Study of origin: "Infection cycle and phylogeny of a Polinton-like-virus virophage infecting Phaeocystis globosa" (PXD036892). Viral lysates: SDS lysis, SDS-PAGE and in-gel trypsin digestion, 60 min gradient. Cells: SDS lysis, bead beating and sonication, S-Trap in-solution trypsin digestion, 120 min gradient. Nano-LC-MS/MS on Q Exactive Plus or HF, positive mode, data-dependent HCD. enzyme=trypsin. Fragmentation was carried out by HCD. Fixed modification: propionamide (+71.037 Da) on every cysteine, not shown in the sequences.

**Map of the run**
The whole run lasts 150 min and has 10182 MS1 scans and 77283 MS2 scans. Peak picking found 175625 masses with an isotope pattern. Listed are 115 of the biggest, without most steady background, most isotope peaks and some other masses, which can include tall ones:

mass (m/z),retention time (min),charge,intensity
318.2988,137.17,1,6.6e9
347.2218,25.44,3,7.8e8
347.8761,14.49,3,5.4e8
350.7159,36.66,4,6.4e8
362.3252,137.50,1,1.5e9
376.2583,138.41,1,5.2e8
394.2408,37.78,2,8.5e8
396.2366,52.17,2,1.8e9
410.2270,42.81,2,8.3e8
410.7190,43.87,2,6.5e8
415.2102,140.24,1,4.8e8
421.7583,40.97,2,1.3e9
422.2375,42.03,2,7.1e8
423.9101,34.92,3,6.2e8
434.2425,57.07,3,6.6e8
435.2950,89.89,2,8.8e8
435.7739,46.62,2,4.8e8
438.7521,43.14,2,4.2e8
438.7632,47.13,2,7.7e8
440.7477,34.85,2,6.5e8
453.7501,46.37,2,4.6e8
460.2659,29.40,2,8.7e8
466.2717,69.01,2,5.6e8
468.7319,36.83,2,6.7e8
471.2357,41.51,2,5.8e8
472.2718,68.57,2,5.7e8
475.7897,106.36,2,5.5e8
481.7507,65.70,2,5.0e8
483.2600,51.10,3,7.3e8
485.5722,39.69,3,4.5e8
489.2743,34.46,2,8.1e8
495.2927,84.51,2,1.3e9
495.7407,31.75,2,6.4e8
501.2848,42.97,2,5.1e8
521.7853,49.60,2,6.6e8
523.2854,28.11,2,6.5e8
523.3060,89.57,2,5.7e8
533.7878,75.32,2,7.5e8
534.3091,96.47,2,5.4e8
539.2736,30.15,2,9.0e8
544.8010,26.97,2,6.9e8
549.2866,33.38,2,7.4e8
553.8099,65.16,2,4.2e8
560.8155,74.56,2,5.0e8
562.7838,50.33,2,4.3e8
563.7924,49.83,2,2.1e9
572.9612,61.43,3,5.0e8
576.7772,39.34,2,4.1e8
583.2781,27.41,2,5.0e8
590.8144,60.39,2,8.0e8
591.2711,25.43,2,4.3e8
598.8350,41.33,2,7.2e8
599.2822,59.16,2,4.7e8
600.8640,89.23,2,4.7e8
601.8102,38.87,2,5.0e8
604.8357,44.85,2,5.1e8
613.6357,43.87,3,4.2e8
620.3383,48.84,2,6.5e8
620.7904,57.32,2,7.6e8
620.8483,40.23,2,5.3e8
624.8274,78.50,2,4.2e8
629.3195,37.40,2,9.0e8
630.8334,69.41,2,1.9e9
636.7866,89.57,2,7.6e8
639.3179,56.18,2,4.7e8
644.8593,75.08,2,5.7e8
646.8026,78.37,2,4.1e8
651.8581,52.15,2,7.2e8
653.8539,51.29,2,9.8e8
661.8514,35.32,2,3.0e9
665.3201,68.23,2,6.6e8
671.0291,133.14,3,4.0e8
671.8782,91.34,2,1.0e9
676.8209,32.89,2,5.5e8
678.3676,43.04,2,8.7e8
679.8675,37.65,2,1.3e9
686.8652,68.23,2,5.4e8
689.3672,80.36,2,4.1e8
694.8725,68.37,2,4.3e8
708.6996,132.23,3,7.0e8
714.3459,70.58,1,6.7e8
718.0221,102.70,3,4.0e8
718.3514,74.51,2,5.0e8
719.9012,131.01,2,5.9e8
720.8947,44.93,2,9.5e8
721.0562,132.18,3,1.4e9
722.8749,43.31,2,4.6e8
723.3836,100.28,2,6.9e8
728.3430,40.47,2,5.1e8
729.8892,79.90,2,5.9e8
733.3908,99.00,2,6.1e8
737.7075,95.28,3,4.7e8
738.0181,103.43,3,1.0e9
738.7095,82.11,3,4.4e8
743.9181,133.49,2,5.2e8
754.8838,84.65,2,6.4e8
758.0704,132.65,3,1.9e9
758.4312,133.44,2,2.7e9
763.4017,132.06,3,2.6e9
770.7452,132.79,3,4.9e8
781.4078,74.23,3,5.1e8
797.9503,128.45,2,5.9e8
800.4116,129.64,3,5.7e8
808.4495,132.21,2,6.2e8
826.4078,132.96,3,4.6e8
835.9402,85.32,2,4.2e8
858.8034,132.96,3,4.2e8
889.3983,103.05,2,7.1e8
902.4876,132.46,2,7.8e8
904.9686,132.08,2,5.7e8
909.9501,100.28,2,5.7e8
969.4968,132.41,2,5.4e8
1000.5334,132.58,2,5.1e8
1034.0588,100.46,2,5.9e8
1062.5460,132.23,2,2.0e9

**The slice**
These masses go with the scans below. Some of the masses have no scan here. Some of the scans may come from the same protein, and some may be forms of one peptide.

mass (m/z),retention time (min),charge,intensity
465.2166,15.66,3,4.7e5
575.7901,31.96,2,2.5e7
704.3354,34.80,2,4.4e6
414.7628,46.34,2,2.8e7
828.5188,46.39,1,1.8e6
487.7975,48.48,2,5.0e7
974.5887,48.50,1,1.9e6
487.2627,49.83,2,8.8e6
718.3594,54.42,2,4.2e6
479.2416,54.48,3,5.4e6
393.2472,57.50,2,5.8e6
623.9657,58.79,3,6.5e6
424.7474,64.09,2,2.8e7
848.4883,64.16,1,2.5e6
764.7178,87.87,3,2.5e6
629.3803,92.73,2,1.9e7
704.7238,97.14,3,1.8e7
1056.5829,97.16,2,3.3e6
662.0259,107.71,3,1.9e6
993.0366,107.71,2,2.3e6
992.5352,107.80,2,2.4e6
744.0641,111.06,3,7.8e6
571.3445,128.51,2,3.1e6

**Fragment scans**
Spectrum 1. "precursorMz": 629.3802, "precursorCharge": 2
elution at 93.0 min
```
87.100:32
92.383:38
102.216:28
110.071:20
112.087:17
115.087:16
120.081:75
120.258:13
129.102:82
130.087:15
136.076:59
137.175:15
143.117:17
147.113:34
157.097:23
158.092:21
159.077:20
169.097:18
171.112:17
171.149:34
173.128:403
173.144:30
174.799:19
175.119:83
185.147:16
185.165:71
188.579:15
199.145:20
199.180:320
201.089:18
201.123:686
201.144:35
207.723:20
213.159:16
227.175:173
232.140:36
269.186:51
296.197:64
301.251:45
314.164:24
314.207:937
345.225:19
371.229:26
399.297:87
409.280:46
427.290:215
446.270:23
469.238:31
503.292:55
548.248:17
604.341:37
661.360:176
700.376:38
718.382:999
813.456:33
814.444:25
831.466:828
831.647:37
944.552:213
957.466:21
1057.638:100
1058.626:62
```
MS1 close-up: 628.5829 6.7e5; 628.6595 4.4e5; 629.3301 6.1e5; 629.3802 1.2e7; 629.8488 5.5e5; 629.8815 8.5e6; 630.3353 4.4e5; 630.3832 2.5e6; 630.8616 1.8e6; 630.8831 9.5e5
Putative peptide: SILIIGGTGTLGR - 0.99
Source protein: Ycf39 (ycf39, R9ZVF5, Phaeocystis globosa)
Fragment ions:
112.087  imm(R-NH3)
143.117  internal IG-CO
158.092  y(1)-NH3
159.077  internal GT
171.112  internal IG
173.128  a(2)
175.119  y(1)
199.180  internal IL-CO
201.123  b(2)
227.175  internal IL
232.140  y(2)
296.197  b(3)-H2O
314.207  b(3)
345.225  y(3)
399.297  a(4)
409.280  b(4)-H2O
427.290  b(4)
446.270  y(4)
503.292  y(5)
604.341  y(6)
661.360  y(7)
700.376  y(8)-H2O
718.382  y(8)
813.456  y(9)-H2O
814.444  y(9)-NH3
831.466  y(9)
944.552  y(10)
1057.638  y(11)

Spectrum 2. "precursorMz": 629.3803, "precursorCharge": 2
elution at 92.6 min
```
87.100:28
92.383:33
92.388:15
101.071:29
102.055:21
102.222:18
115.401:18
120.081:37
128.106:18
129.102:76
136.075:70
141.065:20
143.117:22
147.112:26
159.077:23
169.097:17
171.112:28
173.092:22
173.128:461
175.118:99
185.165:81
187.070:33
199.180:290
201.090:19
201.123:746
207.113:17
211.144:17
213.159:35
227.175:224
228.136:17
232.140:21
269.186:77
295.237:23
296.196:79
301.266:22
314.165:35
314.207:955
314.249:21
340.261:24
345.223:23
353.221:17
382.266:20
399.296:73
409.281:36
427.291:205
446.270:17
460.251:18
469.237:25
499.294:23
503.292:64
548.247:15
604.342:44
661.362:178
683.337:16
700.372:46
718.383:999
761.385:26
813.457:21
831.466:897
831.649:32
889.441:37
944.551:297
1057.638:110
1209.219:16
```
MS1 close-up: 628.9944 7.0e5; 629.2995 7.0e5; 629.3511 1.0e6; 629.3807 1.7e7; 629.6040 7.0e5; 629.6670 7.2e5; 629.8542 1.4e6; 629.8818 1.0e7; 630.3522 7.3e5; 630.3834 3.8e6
The same precursor as scan 1 and at about the same time. Recurring here: scan 1's y(4), y(5), y(6), y(7), y(8), y(9), y(10) and y(11).
Putative peptide: SILIIGGTGTLGR - 0.99
Source protein: Ycf39 (ycf39, R9ZVF5, Phaeocystis globosa)
Fragment ions:
141.065  internal GT-H2O
143.117  internal IG-CO
159.077  internal GT
171.112  internal IG
173.128  a(2)
175.118  y(1)
199.180  internal IL-CO
201.123  b(2)
227.175  internal IL
228.136  internal IGG
232.140  y(2)
296.196  b(3)-H2O
314.207  b(3)
340.261  internal ILI
345.223  y(3)
399.296  a(4)
409.281  b(4)-H2O
427.291  b(4)
446.270  y(4)
503.292  y(5)
604.342  y(6)
661.362  y(7)
700.372  y(8)-H2O
718.383  y(8)
813.457  y(9)-H2O
831.466  y(9)
944.551  y(10)
1057.638  y(11)

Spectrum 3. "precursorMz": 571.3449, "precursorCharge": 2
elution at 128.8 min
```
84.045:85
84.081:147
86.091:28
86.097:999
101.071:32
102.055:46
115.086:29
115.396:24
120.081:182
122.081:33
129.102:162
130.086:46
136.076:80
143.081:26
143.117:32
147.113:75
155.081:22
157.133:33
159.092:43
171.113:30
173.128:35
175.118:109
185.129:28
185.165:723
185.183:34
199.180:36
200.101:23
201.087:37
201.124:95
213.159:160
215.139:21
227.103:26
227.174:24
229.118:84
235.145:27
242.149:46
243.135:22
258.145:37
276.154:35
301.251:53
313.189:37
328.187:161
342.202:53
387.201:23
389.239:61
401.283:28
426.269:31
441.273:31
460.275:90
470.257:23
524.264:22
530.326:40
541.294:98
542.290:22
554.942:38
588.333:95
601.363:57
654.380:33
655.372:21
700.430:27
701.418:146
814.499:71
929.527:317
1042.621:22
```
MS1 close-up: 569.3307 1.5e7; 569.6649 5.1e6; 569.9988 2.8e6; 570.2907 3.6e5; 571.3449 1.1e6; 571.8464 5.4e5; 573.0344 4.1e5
Putative peptide: VIDLLQALEK - 0.99
Source protein: ABC1 atypical kinase-like domain-containing protein (PANT1444_LOCUS3733, A0A7S0E5U1, Phaeocystis antarctica)
Fragment ions:
84.045  imm(E-H2O)
84.081  imm(K-NH3)
86.097  imm(L/I)
101.071  imm(Q)
102.055  imm(E)
129.102  y(1)-H2O
130.086  y(1)-NH3
147.113  y(1)
157.133  internal AL-CO
185.129  internal AL
185.165  a(2)
199.180  internal LL-CO
200.101  internal QA
201.124  internal ID-CO
213.159  b(2)
215.139  internal LE-CO
227.174  internal LL
229.118  internal ID
242.149  internal LQ
243.135  internal LE
258.145  y(2)-H2O
276.154  y(2)
313.189  internal LQA
328.187  b(3)
342.202  y(6)-H2O²⁺
389.239  y(3)
426.269  internal LLQA
441.273  b(4)
460.275  y(4)
470.257  internal DLLQ
588.333  y(5)
701.418  y(6)
814.499  y(7)
929.527  y(8)
1042.621  y(9)

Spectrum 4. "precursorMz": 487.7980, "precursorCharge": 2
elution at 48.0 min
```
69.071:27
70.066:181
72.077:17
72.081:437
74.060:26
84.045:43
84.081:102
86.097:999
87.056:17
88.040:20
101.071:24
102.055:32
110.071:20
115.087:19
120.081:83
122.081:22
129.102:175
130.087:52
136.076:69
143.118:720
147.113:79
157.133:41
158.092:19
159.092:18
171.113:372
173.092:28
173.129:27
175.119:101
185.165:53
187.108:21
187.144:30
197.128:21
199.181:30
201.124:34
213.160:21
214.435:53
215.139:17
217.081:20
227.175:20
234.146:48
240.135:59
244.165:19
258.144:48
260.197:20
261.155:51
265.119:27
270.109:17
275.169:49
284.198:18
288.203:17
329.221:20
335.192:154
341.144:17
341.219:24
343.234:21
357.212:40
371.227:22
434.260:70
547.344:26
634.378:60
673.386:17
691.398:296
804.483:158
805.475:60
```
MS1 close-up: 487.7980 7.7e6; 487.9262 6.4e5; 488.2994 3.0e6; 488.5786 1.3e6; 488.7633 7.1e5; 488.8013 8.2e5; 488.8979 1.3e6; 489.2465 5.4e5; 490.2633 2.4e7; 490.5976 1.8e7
Putative peptide: AVIGSLVTSK - 0.99
Source protein: Ycf39 (ycf39, R9ZVF5, Phaeocystis globosa)
Fragment ions:
72.081  imm(V)
74.060  imm(T)
84.081  imm(K-NH3)
86.097  imm(L/I)
129.102  y(1)-H2O
130.087  y(1)-NH3
143.118  a(2)
147.113  y(1)
171.113  b(2)
173.129  internal SL-CO
185.165  internal VI-CO
201.124  internal SL
213.160  internal VI
234.146  y(2)
240.135  internal IGS-H2O
258.144  internal IGS
284.198  b(3)
335.192  y(3)
341.219  b(4)
357.212  internal VIGS
371.227  internal IGSL
434.260  y(4)
547.344  y(5)
634.378  y(6)
673.386  y(7)-H2O
691.398  y(7)
804.483  y(8)

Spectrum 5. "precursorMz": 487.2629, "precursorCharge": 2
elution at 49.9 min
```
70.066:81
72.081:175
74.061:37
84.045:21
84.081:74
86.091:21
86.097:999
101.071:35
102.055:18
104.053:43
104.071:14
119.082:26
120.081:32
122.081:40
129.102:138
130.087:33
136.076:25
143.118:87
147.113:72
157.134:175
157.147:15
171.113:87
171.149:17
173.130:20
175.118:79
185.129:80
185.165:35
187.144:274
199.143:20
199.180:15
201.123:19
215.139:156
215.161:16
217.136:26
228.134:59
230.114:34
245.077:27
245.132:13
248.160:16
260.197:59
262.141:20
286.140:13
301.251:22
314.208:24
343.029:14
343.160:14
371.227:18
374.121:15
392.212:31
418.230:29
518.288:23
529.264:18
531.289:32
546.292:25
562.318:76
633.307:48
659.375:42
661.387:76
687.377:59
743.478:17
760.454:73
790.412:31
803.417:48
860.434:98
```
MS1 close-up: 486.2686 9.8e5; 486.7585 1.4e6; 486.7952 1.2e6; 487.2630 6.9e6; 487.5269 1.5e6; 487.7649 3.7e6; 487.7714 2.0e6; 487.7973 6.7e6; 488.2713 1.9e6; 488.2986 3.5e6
Putative peptide: LGGLDEELK - 0.99
Source protein: V-type proton ATPase subunit C (PANT1444_LOCUS6060, A0A7S0ECA4, Phaeocystis antarctica)
Fragment ions:
84.045  imm(E-H2O)
84.081  imm(K-NH3)
86.097  imm(L/I)
102.055  imm(E)
129.102  y(1)-H2O
130.087  y(1)-NH3
143.118  a(2)
147.113  y(1)
171.113  b(2)
228.134  b(3)
260.197  y(2)
286.140  internal GLD
343.160  internal GGLD
371.227  y(3)-H2O
374.121  internal DEE
518.288  y(4)
633.307  y(5)
803.417  y(7)
860.434  y(8)
Probable second peptide in the scan: TLVVGLGSTK, 2+, precursor 487.80. Ions: b(2) 215.139, y(2) 248.160, b(3) 314.208, y(4) 392.212, y(6) 562.318, y(7) 661.387, y(8) 760.454

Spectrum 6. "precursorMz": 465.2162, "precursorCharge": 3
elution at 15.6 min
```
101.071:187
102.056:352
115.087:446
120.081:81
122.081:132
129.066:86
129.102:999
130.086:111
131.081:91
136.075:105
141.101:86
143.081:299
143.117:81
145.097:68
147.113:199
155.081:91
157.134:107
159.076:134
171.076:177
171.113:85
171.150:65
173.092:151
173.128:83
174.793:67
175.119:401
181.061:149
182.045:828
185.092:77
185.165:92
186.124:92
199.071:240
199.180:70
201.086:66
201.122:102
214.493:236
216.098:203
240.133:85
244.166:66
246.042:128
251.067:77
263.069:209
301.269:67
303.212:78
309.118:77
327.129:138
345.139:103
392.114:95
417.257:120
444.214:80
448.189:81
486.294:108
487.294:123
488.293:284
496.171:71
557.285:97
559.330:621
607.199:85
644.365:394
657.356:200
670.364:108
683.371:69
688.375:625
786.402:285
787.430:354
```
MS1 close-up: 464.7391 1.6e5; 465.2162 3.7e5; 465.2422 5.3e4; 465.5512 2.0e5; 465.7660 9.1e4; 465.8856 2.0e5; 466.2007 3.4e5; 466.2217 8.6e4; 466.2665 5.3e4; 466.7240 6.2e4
Putative peptide: DM(+15.99)ESQVEAANKR - 0.99
Source protein: Uncharacterized protein (PANT1444_LOCUS1654, A0A7S0DYN5, Phaeocystis antarctica)
Fragment ions:
101.071  imm(Q)
102.056  imm(E)
175.119  y(1)
199.071  b(2)-CH4SO
263.069  b(2)
303.212  y(2)
327.129  internal ESQ-H2O
345.139  internal ESQ
392.114  b(3)
417.257  y(3)
488.293  y(4)
557.285  y(10)-H2O²⁺
559.330  y(5)
607.199  b(5)
670.364  y(6)-H2O
688.375  y(6)
787.430  y(7)

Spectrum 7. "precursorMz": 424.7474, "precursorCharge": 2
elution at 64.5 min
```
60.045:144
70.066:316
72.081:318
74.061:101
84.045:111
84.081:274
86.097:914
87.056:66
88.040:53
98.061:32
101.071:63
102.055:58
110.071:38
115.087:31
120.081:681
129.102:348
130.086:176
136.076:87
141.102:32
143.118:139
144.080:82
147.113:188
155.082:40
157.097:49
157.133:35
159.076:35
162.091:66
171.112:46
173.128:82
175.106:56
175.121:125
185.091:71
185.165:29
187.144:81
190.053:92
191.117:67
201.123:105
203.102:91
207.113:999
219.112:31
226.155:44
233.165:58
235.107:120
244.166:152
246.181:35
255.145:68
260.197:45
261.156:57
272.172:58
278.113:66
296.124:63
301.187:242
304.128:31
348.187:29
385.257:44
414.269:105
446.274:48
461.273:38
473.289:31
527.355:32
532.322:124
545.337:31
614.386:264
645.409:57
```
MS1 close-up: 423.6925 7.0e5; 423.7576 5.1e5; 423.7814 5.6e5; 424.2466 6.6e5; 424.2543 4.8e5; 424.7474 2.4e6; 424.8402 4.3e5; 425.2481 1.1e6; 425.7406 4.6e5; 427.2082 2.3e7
Putative peptide: SFSLIGPK - 0.99
Source protein: Ycf39 (ycf39, R9ZVF5, Phaeocystis globosa)
Fragment ions:
60.045  a(1)
70.066  imm(P)
84.081  imm(K-NH3)
86.097  imm(L/I)
120.081  imm(F)
129.102  y(1)-H2O
130.086  y(1)-NH3
143.118  internal IG-CO
147.113  y(1)
155.082  internal GP
171.112  internal IG
173.128  internal SL-CO
201.123  internal SL
207.113  a(2)
226.155  y(2)-H2O
235.107  b(2)
244.166  y(2)
301.187  y(3)
304.128  b(3)-H2O
414.269  y(4)
461.273  internal FSLI
527.355  y(5)
614.386  y(6)

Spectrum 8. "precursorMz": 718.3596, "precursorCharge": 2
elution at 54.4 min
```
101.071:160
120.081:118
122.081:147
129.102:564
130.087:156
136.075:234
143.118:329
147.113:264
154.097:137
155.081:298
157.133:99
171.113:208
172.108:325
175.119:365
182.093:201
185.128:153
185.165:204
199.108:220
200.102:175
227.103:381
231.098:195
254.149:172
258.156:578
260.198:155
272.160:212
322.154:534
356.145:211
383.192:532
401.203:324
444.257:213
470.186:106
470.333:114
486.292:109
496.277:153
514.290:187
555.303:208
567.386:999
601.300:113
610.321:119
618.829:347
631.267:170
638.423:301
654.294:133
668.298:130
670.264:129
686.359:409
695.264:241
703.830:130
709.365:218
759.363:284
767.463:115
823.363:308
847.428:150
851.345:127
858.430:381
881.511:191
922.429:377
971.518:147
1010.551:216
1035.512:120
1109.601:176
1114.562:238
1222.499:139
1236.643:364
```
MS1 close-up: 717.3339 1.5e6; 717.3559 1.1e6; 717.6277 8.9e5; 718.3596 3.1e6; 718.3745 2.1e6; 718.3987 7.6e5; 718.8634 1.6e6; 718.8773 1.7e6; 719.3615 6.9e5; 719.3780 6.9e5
Putative peptide: GLTEIVKEEDM(+15.99)R - 0.99
Source protein: V-type proton ATPase subunit C (PANT1444_LOCUS6060, A0A7S0ECA4, Phaeocystis antarctica)
Fragment ions:
143.118  a(2)
171.113  b(2)
175.119  y(1)
254.149  b(3)-H2O
258.156  y(2)-CH4SO
272.160  b(3)
322.154  y(2)
383.192  b(4)-H2O
401.203  b(4)
486.292  a(5)
496.277  b(5)-H2O
514.290  b(5)
631.267  y(5)-CH4SO
686.359  parent-CH4SO²⁺
695.264  y(5)
759.363  y(6)-CH4SO
823.363  y(6)
858.430  y(7)-CH4SO
922.429  y(7)
971.518  y(8)-CH4SO
1035.512  y(8)
1114.562  b(10)

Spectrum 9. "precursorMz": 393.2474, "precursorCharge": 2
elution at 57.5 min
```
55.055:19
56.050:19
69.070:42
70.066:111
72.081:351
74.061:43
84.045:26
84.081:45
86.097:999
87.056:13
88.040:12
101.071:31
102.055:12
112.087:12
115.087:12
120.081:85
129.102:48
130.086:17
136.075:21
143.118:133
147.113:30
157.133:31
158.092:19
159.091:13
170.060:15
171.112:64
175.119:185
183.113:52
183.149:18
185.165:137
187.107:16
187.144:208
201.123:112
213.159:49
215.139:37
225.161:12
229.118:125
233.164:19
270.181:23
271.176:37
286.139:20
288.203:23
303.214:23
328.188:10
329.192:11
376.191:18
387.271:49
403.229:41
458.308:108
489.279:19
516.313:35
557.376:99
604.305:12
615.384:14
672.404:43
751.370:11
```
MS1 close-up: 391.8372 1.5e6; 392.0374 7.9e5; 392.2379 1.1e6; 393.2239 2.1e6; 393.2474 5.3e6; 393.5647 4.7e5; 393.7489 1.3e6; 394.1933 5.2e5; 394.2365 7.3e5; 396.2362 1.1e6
Putative peptide: LDVGLLR - 0.98
Source protein: GED domain-containing protein (PANT1444_LOCUS1580, A0A7S0DYG4, Phaeocystis antarctica)
Fragment ions:
72.081  imm(V)
86.097  imm(L/I)
88.040  imm(D)
112.087  imm(R-NH3)
143.118  internal GL-CO
158.092  y(1)-NH3
171.112  internal GL
175.119  y(1)
201.123  a(2)
229.118  b(2)
270.181  internal VGL
271.176  y(2)-NH3
288.203  y(2)
328.188  b(3)
458.308  y(4)
557.376  y(5)
672.404  y(6)

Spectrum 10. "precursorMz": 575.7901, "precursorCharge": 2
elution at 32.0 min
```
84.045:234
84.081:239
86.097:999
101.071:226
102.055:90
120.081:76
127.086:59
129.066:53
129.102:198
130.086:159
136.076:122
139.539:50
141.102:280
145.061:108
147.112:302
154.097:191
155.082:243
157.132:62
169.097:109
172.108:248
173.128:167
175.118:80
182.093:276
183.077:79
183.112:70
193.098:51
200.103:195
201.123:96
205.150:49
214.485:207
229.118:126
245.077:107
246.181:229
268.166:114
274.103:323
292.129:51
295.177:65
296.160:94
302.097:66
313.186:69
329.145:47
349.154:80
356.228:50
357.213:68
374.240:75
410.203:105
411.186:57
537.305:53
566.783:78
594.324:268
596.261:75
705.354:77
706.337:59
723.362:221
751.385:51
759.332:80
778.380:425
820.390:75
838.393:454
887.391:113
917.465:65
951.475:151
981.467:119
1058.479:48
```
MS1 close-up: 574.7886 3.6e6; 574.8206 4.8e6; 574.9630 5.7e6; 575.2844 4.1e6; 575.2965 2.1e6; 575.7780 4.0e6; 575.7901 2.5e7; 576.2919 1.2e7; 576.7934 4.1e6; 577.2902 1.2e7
Putative peptide: QAIDEGYQVK - 0.99
Source protein: Ycf39 (ycf39, R9ZVF5, Phaeocystis globosa)
Fragment ions:
84.045  imm(E-H2O)
84.081  imm(K-NH3)
86.097  imm(L/I)
101.071  a(1)
102.055  imm(E)
129.102  y(1)-H2O
130.086  y(1)-NH3
136.076  imm(Y)
147.112  y(1)
172.108  a(2)
182.093  b(2)-H2O
183.077  b(2)-NH3
200.103  b(2)
201.123  internal ID-CO
229.118  internal ID
245.077  internal DE
246.181  y(2)
292.129  internal YQ
295.177  b(3)-H2O
296.160  b(3)-NH3
302.097  internal DEG
313.186  b(3)
356.228  y(3)-H2O
357.213  y(3)-NH3
374.240  y(3)
410.203  b(4)-H2O
411.186  b(4)-NH3
537.305  y(4)
566.783  parent-H2O²⁺
594.324  y(5)
596.261  b(6)-H2O
705.354  y(6)-H2O
706.337  y(6)-NH3
723.362  y(6)
759.332  b(7)-H2O
820.390  y(7)-H2O
838.393  y(7)
887.391  b(8)-H2O
951.475  y(8)

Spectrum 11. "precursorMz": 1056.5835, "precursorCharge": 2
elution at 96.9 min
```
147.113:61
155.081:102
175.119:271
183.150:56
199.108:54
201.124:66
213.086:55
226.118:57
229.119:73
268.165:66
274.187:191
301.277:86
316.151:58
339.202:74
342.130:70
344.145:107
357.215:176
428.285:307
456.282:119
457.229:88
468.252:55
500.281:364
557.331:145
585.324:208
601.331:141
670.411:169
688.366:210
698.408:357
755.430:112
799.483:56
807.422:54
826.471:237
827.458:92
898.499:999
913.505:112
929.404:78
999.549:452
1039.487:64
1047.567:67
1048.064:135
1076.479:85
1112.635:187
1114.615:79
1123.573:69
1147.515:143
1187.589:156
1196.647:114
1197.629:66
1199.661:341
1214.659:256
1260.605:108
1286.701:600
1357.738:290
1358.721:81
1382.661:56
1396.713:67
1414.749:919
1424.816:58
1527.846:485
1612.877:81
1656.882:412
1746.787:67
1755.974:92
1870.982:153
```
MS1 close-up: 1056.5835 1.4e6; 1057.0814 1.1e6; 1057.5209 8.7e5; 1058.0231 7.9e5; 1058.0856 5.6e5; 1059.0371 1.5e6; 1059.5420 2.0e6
Putative peptide: KIDVELGASSLTPISTPEVR - 0.99
Source protein: NAD-dependent epimerase/dehydratase domain-containing protein (PCOR1465_LOCUS731, A0A7S1MZE1, Phaeocystis cordata)
Fragment ions:
175.119  y(1)
199.108  internal TP
201.124  internal SL
229.119  internal ID
274.187  y(2)
339.202  b(3)-H2O
344.145  internal DVE
357.215  b(3)
428.285  a(4)
456.282  b(4)
457.229  internal IDVE
500.281  y(4)
557.331  a(5)
585.324  b(5)
601.331  y(5)
670.411  a(6)
688.366  y(6)
698.408  b(6)
755.430  b(7)
826.471  b(8)
898.499  y(8)
913.505  b(9)
999.549  y(9)
1047.567  parent-H2O²⁺
1048.064  parent-NH3²⁺
1112.635  y(10)
1196.647  b(12)-H2O
1197.629  b(12)-NH3
1199.661  y(11)
1214.659  b(12)
1286.701  y(12)
1357.738  y(13)
1414.749  y(14)
1424.816  b(14)
1527.846  y(15)
1612.877  b(16)
1656.882  y(16)
1755.974  y(17)
1870.982  y(18)

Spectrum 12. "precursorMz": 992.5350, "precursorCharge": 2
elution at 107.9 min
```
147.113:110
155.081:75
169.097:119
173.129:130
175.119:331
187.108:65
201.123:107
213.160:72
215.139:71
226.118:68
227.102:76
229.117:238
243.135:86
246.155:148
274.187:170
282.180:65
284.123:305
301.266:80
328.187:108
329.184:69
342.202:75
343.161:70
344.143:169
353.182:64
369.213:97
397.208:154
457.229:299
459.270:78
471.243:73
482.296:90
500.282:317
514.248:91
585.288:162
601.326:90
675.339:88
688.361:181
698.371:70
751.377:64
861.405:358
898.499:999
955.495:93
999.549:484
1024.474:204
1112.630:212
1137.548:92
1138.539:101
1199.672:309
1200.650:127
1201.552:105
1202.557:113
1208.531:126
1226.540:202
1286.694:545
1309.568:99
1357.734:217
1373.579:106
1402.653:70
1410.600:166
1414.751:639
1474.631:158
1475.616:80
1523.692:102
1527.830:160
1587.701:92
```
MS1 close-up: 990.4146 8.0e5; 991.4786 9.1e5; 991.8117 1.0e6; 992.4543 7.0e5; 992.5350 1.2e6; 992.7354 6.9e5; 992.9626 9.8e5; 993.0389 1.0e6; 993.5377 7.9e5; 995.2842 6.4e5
Compared with scan 11, the neutral mass is about 128.10 Da lighter. Shared peaks include scan 11's y(8), y(9), y(10), y(11), y(12), y(13), y(14) and y(15). Shifted by that mass: that scan's b(3) to 229.117 (b(2) here), b(4) to 328.187 (b(3) here), b(5) to 457.229 (b(4) here), b(8) to 698.371 (b(7) here).
Putative peptide: IDVELGASSLTPISTPEVR - 0.99
Source protein: NAD-dependent epimerase/dehydratase domain-containing protein (PCOR1465_LOCUS731, A0A7S1MZE1, Phaeocystis cordata)
Fragment ions:
175.119  y(1)
201.123  a(2)
215.139  internal LT
227.102  internal PE
229.117  b(2)
243.135  internal EL
274.187  y(2)
328.187  b(3)
329.184  internal LGAS
342.202  internal VEL
344.143  internal DVE
457.229  b(4)
500.282  y(4)
601.326  y(5)
688.361  y(6)
698.371  b(7)
898.499  y(8)
999.549  y(9)
1112.630  y(10)
1199.672  y(11)
1286.694  y(12)
1357.734  y(13)
1414.751  y(14)
1527.830  y(15)

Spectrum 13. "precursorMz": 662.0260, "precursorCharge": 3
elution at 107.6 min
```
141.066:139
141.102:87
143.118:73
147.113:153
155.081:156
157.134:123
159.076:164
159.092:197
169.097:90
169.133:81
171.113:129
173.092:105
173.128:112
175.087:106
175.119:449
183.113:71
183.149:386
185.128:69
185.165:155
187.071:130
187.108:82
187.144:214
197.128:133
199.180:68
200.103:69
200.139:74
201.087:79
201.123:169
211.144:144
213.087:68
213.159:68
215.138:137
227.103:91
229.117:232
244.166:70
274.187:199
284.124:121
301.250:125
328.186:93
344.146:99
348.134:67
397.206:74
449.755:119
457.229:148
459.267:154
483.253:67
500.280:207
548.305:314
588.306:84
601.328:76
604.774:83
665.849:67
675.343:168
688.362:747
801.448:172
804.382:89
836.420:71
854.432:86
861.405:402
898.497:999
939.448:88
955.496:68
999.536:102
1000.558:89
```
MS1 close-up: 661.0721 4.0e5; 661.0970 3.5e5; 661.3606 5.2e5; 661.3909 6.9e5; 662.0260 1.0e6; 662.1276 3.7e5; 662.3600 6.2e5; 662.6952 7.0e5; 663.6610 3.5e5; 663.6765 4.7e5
Same neutral mass as scan 12, in a different charge state and at about the same time. The peaks in common include scan 12's b(4), y(1), y(2), y(4), y(5), y(6), y(8) and y(9).
Putative peptide: IDVELGASSLTPISTPEVR - 0.99
Source protein: NAD-dependent epimerase/dehydratase domain-containing protein (PCOR1465_LOCUS731, A0A7S1MZE1, Phaeocystis cordata)
Fragment ions:
141.066  internal AS-H2O
143.118  internal LG-CO
159.076  internal AS
171.113  internal LG
175.119  y(1)
183.149  internal PI-CO
187.144  internal LT-CO
197.128  internal LT-H2O
201.123  a(2)
211.144  internal PI
215.138  internal LT
227.103  internal PE
229.117  b(2)
274.187  y(2)
328.186  b(3)
344.146  internal DVE
449.755  y(8)²⁺
457.229  b(4)
483.253  y(4)-NH3
500.280  y(4)
548.305  y(10)-NH3²⁺
601.328  y(5)
688.362  y(6)
801.448  y(7)
854.432  b(9)-H2O
898.497  y(8)
999.536  y(9)

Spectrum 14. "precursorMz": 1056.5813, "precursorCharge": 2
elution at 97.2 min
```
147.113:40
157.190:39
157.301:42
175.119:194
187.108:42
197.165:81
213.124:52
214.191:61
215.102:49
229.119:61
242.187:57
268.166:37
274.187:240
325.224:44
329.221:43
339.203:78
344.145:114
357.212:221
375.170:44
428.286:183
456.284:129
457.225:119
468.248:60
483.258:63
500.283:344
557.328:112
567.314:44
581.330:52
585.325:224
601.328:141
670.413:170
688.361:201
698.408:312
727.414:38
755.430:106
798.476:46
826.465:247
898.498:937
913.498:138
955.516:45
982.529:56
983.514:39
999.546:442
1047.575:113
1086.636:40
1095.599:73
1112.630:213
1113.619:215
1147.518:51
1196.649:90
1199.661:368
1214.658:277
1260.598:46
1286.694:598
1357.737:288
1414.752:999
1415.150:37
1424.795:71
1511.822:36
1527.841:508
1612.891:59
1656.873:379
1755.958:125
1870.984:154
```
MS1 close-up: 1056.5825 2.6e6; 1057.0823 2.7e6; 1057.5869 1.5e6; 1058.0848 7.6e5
Same precursor as scan 11 and at about the same time. Recurring here: that scan's y(11), y(12), y(13), y(14), y(15), y(16), y(17) and y(18).
Putative peptide: KIDVELGASSLTPISTPEVR - 0.99
Source protein: NAD-dependent epimerase/dehydratase domain-containing protein (PCOR1465_LOCUS731, A0A7S1MZE1, Phaeocystis cordata)
Fragment ions:
175.119  y(1)
187.108  internal DV-CO
214.191  a(2)
215.102  internal DV
229.119  internal ID
242.187  b(2)
274.187  y(2)
329.221  a(3)
339.203  b(3)-H2O
344.145  internal DVE
357.212  b(3)
428.286  a(4)
456.284  b(4)
457.225  internal IDVE
483.258  y(4)-NH3
500.283  y(4)
557.328  a(5)
567.314  b(5)-H2O
585.325  b(5)
601.328  y(5)
670.413  a(6)
688.361  y(6)
698.408  b(6)
755.430  b(7)
798.476  a(8)
826.465  b(8)
898.498  y(8)
913.498  b(9)
982.529  b(10)-H2O
983.514  b(10)-NH3
999.546  y(9)
1047.575  parent-H2O²⁺
1095.599  b(11)-H2O
1112.630  y(10)
1113.619  b(11)
1196.649  b(12)-H2O
1199.661  y(11)
1214.658  b(12)
1286.694  y(12)
1357.737  y(13)
1414.752  y(14)
1424.795  b(14)
1511.822  b(15)
1527.841  y(15)
1612.891  b(16)
1656.873  y(16)
1755.958  y(17)
1870.984  y(18)

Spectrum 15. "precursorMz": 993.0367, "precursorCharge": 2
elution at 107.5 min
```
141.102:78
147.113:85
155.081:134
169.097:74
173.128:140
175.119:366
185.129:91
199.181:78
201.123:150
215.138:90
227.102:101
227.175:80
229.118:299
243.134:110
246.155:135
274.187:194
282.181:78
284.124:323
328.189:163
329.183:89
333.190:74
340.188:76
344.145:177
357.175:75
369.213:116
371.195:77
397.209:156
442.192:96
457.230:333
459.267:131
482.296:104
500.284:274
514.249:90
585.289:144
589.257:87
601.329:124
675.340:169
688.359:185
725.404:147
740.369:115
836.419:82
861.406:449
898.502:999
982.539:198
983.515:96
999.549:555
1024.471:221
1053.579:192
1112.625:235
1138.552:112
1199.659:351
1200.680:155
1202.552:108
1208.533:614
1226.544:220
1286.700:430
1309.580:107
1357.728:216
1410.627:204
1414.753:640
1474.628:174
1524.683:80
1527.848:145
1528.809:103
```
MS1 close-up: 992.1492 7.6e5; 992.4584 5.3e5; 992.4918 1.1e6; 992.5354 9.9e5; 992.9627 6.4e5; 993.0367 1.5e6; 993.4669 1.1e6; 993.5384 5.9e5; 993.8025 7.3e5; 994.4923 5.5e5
Putative peptide: IDVELGASSLTPISTPEVR as its M+1 isotope - 0.99
Source protein: NAD-dependent epimerase/dehydratase domain-containing protein (PCOR1465_LOCUS731, A0A7S1MZE1, Phaeocystis cordata)
Fragment ions:
175.119  y(1)
201.123  a(2)
215.138  internal LT
227.102  internal PE
229.118  b(2)
243.134  internal EL
274.187  y(2)
328.189  b(3)
329.183  internal LGAS
344.145  internal DVE
371.195  internal ELGA
457.230  b(4)
500.284  y(4)
601.329  y(5)
688.359  y(6)
898.502  y(8)
983.515  parent-H2O²⁺
999.549  y(9)
1112.625  y(10)
1199.659  y(11)
1286.700  y(12)
1357.728  y(13)
1414.753  y(14)
1527.848  y(15)

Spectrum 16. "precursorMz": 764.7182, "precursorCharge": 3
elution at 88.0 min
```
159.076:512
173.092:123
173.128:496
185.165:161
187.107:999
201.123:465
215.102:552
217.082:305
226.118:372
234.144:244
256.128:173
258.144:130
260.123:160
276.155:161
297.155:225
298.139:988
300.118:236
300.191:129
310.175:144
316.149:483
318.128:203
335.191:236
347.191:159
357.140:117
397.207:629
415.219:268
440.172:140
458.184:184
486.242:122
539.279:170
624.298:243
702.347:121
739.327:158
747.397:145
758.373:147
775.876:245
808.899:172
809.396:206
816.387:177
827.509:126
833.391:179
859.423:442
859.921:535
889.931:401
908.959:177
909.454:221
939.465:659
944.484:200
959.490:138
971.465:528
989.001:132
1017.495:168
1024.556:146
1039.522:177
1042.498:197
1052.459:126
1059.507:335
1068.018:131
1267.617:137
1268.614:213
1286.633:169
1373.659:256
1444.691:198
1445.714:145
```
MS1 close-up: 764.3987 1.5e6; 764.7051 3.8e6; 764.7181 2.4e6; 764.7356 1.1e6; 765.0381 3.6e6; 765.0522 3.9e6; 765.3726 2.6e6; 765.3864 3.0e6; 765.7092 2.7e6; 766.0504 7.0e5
Putative peptide: DVTVVIDAATVRPTDDYNAEK - 0.99
Source protein: Ycf39 (ycf39, R9ZVF5, Phaeocystis globosa)
Fragment ions:
187.107  a(2)
215.102  b(2)
258.144  y(2)-H2O
276.155  y(2)
298.139  b(3)-H2O
300.191  internal VTV
316.149  b(3)
347.191  y(3)
397.207  b(4)-H2O
415.219  b(4)
624.298  y(5)
739.327  y(6)
775.876  y(14)²⁺
833.391  y(15)²⁺
889.931  y(16)²⁺
939.465  y(17)²⁺
989.001  y(18)²⁺
1039.522  y(19)²⁺
1052.459  y(9)

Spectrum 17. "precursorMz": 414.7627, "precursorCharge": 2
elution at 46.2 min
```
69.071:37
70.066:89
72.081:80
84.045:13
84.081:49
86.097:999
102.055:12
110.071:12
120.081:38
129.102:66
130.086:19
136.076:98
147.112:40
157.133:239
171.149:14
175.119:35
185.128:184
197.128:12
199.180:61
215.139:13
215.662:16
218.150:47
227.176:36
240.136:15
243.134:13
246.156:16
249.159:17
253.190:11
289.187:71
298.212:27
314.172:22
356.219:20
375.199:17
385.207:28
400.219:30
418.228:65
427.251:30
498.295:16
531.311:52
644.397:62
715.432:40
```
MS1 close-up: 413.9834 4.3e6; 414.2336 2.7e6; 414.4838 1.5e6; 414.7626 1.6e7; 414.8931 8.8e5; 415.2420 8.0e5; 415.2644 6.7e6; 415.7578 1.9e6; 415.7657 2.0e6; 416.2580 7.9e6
Putative peptide: IALIEAAK - 0.99
Source protein: Ycf39 (ycf39, R9ZVF5, Phaeocystis globosa)
Fragment ions:
84.045  imm(E-H2O)
84.081  imm(K-NH3)
86.097  imm(L/I)
102.055  imm(E)
129.102  y(1)-H2O
130.086  y(1)-NH3
147.112  y(1)
157.133  a(2)
185.128  b(2)
199.180  internal LI-CO
215.139  internal IE-CO
218.150  y(2)
227.176  internal LI
243.134  internal IE
289.187  y(3)
298.212  b(3)
314.172  internal IEA
356.219  internal LIE
385.207  internal IEAA
400.219  y(4)-H2O
418.228  y(4)
427.251  internal ALIE
531.311  y(5)
644.397  y(6)
715.432  y(7)

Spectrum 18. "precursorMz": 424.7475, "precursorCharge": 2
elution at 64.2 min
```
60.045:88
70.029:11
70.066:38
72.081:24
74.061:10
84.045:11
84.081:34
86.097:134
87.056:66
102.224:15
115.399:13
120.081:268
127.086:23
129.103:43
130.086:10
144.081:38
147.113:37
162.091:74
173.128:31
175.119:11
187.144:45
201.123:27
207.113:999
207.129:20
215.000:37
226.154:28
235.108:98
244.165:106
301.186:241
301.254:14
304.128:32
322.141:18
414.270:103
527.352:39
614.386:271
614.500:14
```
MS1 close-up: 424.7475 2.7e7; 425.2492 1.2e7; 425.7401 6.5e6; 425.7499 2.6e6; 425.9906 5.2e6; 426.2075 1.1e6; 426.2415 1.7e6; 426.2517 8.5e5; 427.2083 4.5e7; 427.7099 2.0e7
Same precursor as scan 7 and at about the same time. Recurring here: that scan's b(2), y(1), y(2), y(3), y(4), y(5) and y(6).
Putative peptide: SFSLIGPK - 0.99
Source protein: Ycf39 (ycf39, R9ZVF5, Phaeocystis globosa)
Fragment ions:
60.045  a(1)
70.066  imm(P)
84.081  imm(K-NH3)
86.097  imm(L/I)
120.081  imm(F)
129.103  y(1)-H2O
130.086  y(1)-NH3
147.113  y(1)
173.128  internal SL-CO
201.123  internal SL
207.113  a(2)
226.154  y(2)-H2O
235.108  b(2)
244.165  y(2)
301.186  y(3)
304.128  b(3)-H2O
322.141  b(3)
414.270  y(4)
527.352  y(5)
614.386  y(6)

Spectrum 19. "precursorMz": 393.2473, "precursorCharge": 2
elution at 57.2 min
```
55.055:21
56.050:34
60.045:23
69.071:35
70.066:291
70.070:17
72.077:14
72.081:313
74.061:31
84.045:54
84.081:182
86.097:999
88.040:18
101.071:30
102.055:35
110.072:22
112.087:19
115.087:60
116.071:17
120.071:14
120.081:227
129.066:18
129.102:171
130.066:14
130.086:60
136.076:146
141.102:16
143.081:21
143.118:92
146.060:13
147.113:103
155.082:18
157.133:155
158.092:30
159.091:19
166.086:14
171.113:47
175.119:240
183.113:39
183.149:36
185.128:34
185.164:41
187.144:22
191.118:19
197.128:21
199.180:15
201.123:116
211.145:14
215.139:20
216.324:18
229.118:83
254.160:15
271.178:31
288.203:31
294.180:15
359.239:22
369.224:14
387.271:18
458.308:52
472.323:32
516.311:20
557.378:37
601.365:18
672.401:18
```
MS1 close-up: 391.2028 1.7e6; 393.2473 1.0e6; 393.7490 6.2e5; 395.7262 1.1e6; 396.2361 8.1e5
The same precursor as scan 9 and at about the same time. Shared peaks include scan 9's b(2), y(1), y(2), y(4), y(5) and y(6).
Putative peptide: LDVGLLR - 0.95
Source protein: GED domain-containing protein (PANT1444_LOCUS1580, A0A7S0DYG4, Phaeocystis antarctica)
Fragment ions:
72.081  imm(V)
86.097  imm(L/I)
88.040  imm(D)
112.087  imm(R-NH3)
143.118  internal GL-CO
158.092  y(1)-NH3
171.113  internal GL
175.119  y(1)
201.123  a(2)
229.118  b(2)
271.178  y(2)-NH3
288.203  y(2)
458.308  y(4)
557.378  y(5)
672.401  y(6)

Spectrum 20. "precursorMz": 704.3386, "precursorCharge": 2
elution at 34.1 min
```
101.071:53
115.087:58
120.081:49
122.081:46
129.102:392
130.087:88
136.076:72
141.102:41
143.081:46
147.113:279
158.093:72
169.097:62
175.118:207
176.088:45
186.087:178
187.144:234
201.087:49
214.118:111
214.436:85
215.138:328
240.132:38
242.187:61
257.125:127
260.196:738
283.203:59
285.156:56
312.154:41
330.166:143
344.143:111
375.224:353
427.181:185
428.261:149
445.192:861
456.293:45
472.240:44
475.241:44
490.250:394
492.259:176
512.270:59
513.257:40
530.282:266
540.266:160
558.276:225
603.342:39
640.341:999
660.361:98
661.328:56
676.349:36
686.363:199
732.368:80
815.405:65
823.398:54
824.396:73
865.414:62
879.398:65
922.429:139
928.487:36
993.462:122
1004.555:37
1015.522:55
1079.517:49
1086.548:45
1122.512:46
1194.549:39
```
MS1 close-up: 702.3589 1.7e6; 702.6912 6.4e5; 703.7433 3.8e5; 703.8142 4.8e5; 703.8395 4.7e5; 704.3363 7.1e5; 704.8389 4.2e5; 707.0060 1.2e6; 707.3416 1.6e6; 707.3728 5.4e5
Putative peptide: NAAASIM(+15.99)ASAQAER as its M+1 isotope - 0.65
Source protein: Uncharacterized protein (PANT1444_LOCUS1654, A0A7S0DYN5, Phaeocystis antarctica), if the peptide is right
Fragment ions:
101.071  imm(Q)
158.093  a(2)
175.118  y(1)
186.087  b(2)
257.125  b(3)
540.266  y(10)²⁺
661.328  y(6)
732.368  y(7)
815.405  y(8)-CH4SO
879.398  y(8)
928.487  y(9)-CH4SO
1015.522  y(10)-CH4SO
1079.517  y(10)
1086.548  y(11)-CH4SO

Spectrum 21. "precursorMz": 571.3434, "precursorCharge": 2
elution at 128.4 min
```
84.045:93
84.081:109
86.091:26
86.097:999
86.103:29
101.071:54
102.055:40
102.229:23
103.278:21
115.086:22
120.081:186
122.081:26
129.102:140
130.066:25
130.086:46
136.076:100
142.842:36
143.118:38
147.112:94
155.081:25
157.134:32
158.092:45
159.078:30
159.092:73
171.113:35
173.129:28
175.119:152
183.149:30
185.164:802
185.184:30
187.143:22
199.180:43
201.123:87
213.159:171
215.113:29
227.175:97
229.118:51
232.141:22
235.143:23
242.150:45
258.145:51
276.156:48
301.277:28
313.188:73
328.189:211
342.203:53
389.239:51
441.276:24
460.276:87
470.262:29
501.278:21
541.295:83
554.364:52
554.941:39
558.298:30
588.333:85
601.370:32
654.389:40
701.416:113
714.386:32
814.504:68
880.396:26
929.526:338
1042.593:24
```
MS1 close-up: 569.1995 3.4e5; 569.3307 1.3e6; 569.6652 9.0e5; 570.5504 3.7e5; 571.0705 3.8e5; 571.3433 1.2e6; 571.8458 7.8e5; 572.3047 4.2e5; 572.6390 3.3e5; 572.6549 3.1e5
Same precursor as scan 3 and at about the same time. Recurring here: that scan's y(1), y(2), y(3), y(4), y(5), y(6), y(7) and y(8).
Putative peptide: VIDLLQALEK - 0.99
Source protein: ABC1 atypical kinase-like domain-containing protein (PANT1444_LOCUS3733, A0A7S0E5U1, Phaeocystis antarctica)
Fragment ions:
84.045  imm(E-H2O)
84.081  imm(K-NH3)
86.097  imm(L/I)
101.071  imm(Q)
102.055  imm(E)
129.102  y(1)-H2O
130.086  y(1)-NH3
147.112  y(1)
185.164  a(2)
199.180  internal LL-CO
201.123  internal ID-CO
213.159  b(2)
227.175  internal LL
229.118  internal ID
242.150  internal LQ
258.145  y(2)-H2O
276.156  y(2)
313.188  internal LQA
328.189  b(3)
342.203  y(6)-H2O²⁺
389.239  y(3)
441.276  b(4)
460.276  y(4)
470.262  internal DLLQ
554.364  b(5)
588.333  y(5)
701.416  y(6)
814.504  y(7)
929.526  y(8)

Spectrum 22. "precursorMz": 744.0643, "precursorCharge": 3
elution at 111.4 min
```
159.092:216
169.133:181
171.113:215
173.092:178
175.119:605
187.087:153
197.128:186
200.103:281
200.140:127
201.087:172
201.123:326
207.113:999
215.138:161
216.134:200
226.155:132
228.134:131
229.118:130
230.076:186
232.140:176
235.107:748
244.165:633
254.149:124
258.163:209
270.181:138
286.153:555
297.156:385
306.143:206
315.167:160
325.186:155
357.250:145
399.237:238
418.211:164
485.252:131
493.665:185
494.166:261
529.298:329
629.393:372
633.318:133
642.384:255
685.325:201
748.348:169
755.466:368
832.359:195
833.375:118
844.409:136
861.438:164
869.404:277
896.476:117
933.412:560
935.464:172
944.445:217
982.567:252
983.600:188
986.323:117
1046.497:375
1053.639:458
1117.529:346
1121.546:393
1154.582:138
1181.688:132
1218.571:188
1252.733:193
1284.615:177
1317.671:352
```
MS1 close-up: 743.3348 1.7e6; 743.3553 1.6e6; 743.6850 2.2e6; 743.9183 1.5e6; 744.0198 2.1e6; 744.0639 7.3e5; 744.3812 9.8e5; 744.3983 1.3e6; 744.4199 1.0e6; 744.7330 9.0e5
Putative peptide: VWLLGESKPVPYLDTQDAAK - 0.90
Source protein: Ycf39 (ycf39, R9ZVF5, Phaeocystis globosa)
Fragment ions:
159.092  imm(W)
200.140  y(2)-H2O
201.123  y(2)-NH3
258.163  a(2)
286.153  b(2)
399.237  b(3)
633.318  y(6)
748.348  y(7)
844.409  y(8)-NH3
861.438  y(8)
896.476  b(8)-NH3
1121.546  y(10)
1317.671  y(12)

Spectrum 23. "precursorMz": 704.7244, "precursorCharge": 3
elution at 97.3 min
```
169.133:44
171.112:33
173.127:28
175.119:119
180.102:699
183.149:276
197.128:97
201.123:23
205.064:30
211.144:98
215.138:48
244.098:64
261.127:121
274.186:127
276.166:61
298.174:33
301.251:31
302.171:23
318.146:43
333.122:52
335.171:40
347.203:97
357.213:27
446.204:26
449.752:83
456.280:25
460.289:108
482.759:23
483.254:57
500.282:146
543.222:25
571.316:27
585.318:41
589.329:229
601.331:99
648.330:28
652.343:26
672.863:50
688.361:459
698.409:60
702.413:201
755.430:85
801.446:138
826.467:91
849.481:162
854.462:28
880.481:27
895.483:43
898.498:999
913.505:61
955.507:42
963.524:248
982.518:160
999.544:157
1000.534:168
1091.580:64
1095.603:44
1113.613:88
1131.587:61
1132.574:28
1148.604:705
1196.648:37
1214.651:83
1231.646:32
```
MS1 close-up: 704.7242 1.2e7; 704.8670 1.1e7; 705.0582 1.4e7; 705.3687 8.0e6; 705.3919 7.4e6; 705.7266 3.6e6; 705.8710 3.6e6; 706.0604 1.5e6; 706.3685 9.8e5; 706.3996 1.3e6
Same neutral mass as scan 11, at another charge and at about the same time. Shared peaks include scan 11's b(12), y(1), y(2), y(4), y(5), y(6), y(8) and y(9).
Putative peptide: KIDVELGASSLTPISTPEVR - 0.99
Source protein: NAD-dependent epimerase/dehydratase domain-containing protein (PCOR1465_LOCUS731, A0A7S1MZE1, Phaeocystis cordata)
Fragment ions:
171.112  internal LG
173.127  internal SL-CO
175.119  y(1)
183.149  internal PI-CO
197.128  internal LT-H2O
201.123  internal SL
211.144  internal PI
215.138  internal LT
274.186  y(2)
298.174  internal PIS
302.171  internal SLT
357.213  b(3)
449.752  y(8)²⁺
456.280  b(4)
483.254  y(4)-NH3
500.282  y(4)
585.318  b(5)
601.331  y(5)
688.361  y(6)
698.409  b(6)
755.430  b(7)
801.446  y(7)
826.467  b(8)
880.481  y(8)-H2O
895.483  b(9)-H2O
898.498  y(8)
913.505  b(9)
982.518  b(10)-H2O
999.544  y(9)
1000.534  b(10)
1095.603  b(11)-H2O
1113.613  b(11)
1196.648  b(12)-H2O
1214.651  b(12)

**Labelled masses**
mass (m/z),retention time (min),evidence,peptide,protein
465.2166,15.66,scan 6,DM(+15.99)ESQVEAANKR,Uncharacterized protein (A0A7S0DYN5)
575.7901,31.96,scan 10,QAIDEGYQVK,ycf39
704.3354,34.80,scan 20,NAAASIM(+15.99)ASAQAER as its M+1 isotope (uncertain),"Uncharacterized protein (A0A7S0DYN5), if the peptide is right"
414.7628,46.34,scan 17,IALIEAAK,ycf39
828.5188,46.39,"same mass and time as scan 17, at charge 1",IALIEAAK,ycf39
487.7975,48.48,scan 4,AVIGSLVTSK,ycf39
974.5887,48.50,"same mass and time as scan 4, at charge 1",AVIGSLVTSK,ycf39
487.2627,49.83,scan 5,LGGLDEELK,V-type proton ATPase subunit C (A0A7S0ECA4)
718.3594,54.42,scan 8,GLTEIVKEEDM(+15.99)R,V-type proton ATPase subunit C (A0A7S0ECA4)
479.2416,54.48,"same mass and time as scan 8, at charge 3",GLTEIVKEEDM(+15.99)R,V-type proton ATPase subunit C (A0A7S0ECA4)
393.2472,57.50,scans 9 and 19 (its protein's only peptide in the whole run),LDVGLLR,GED domain-containing protein (A0A7S0DYG4) (rests on one peptide)
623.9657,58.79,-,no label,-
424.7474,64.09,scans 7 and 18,SFSLIGPK,ycf39
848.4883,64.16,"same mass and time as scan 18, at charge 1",SFSLIGPK,ycf39
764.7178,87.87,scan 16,DVTVVIDAATVRPTDDYNAEK,ycf39
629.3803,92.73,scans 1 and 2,SILIIGGTGTLGR,ycf39
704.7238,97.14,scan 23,KIDVELGASSLTPISTPEVR,NAD-dependent epimerase/dehydratase domain-containing protein (A0A7S1MZE1)
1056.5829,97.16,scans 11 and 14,KIDVELGASSLTPISTPEVR,NAD-dependent epimerase/dehydratase domain-containing protein (A0A7S1MZE1)
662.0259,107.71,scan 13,IDVELGASSLTPISTPEVR,NAD-dependent epimerase/dehydratase domain-containing protein (A0A7S1MZE1)
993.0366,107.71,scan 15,IDVELGASSLTPISTPEVR as its M+1 isotope,NAD-dependent epimerase/dehydratase domain-containing protein (A0A7S1MZE1)
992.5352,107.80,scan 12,IDVELGASSLTPISTPEVR,NAD-dependent epimerase/dehydratase domain-containing protein (A0A7S1MZE1)
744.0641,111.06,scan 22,VWLLGESKPVPYLDTQDAAK,ycf39
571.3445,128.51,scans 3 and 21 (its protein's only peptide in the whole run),VIDLLQALEK,ABC1 atypical kinase-like domain-containing protein (A0A7S0E5U1) (rests on one peptide)

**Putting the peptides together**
- Scans 1, 2, 4, 7, 10, 16, 17, 18 and 22: 7 peptides of Ycf39 (ycf39, R9ZVF5, Phaeocystis globosa). These scans cover residues 2-14, 19-28, 64-84, 91-98, 165-194 and 199-206 of its 316 residues.
- Scans 5 and 8: 2 peptides of V-type proton ATPase subunit C (PANT1444_LOCUS6060, A0A7S0ECA4, Phaeocystis antarctica). These scans cover residues 122-130 and 158-169 of its 397 residues.
- Scans 11, 12, 13, 14, 15 and 23: 2 peptides of NAD-dependent epimerase/dehydratase domain-containing protein (PCOR1465_LOCUS731, A0A7S1MZE1, Phaeocystis cordata). These scans cover residues 70-89 of its 156 residues.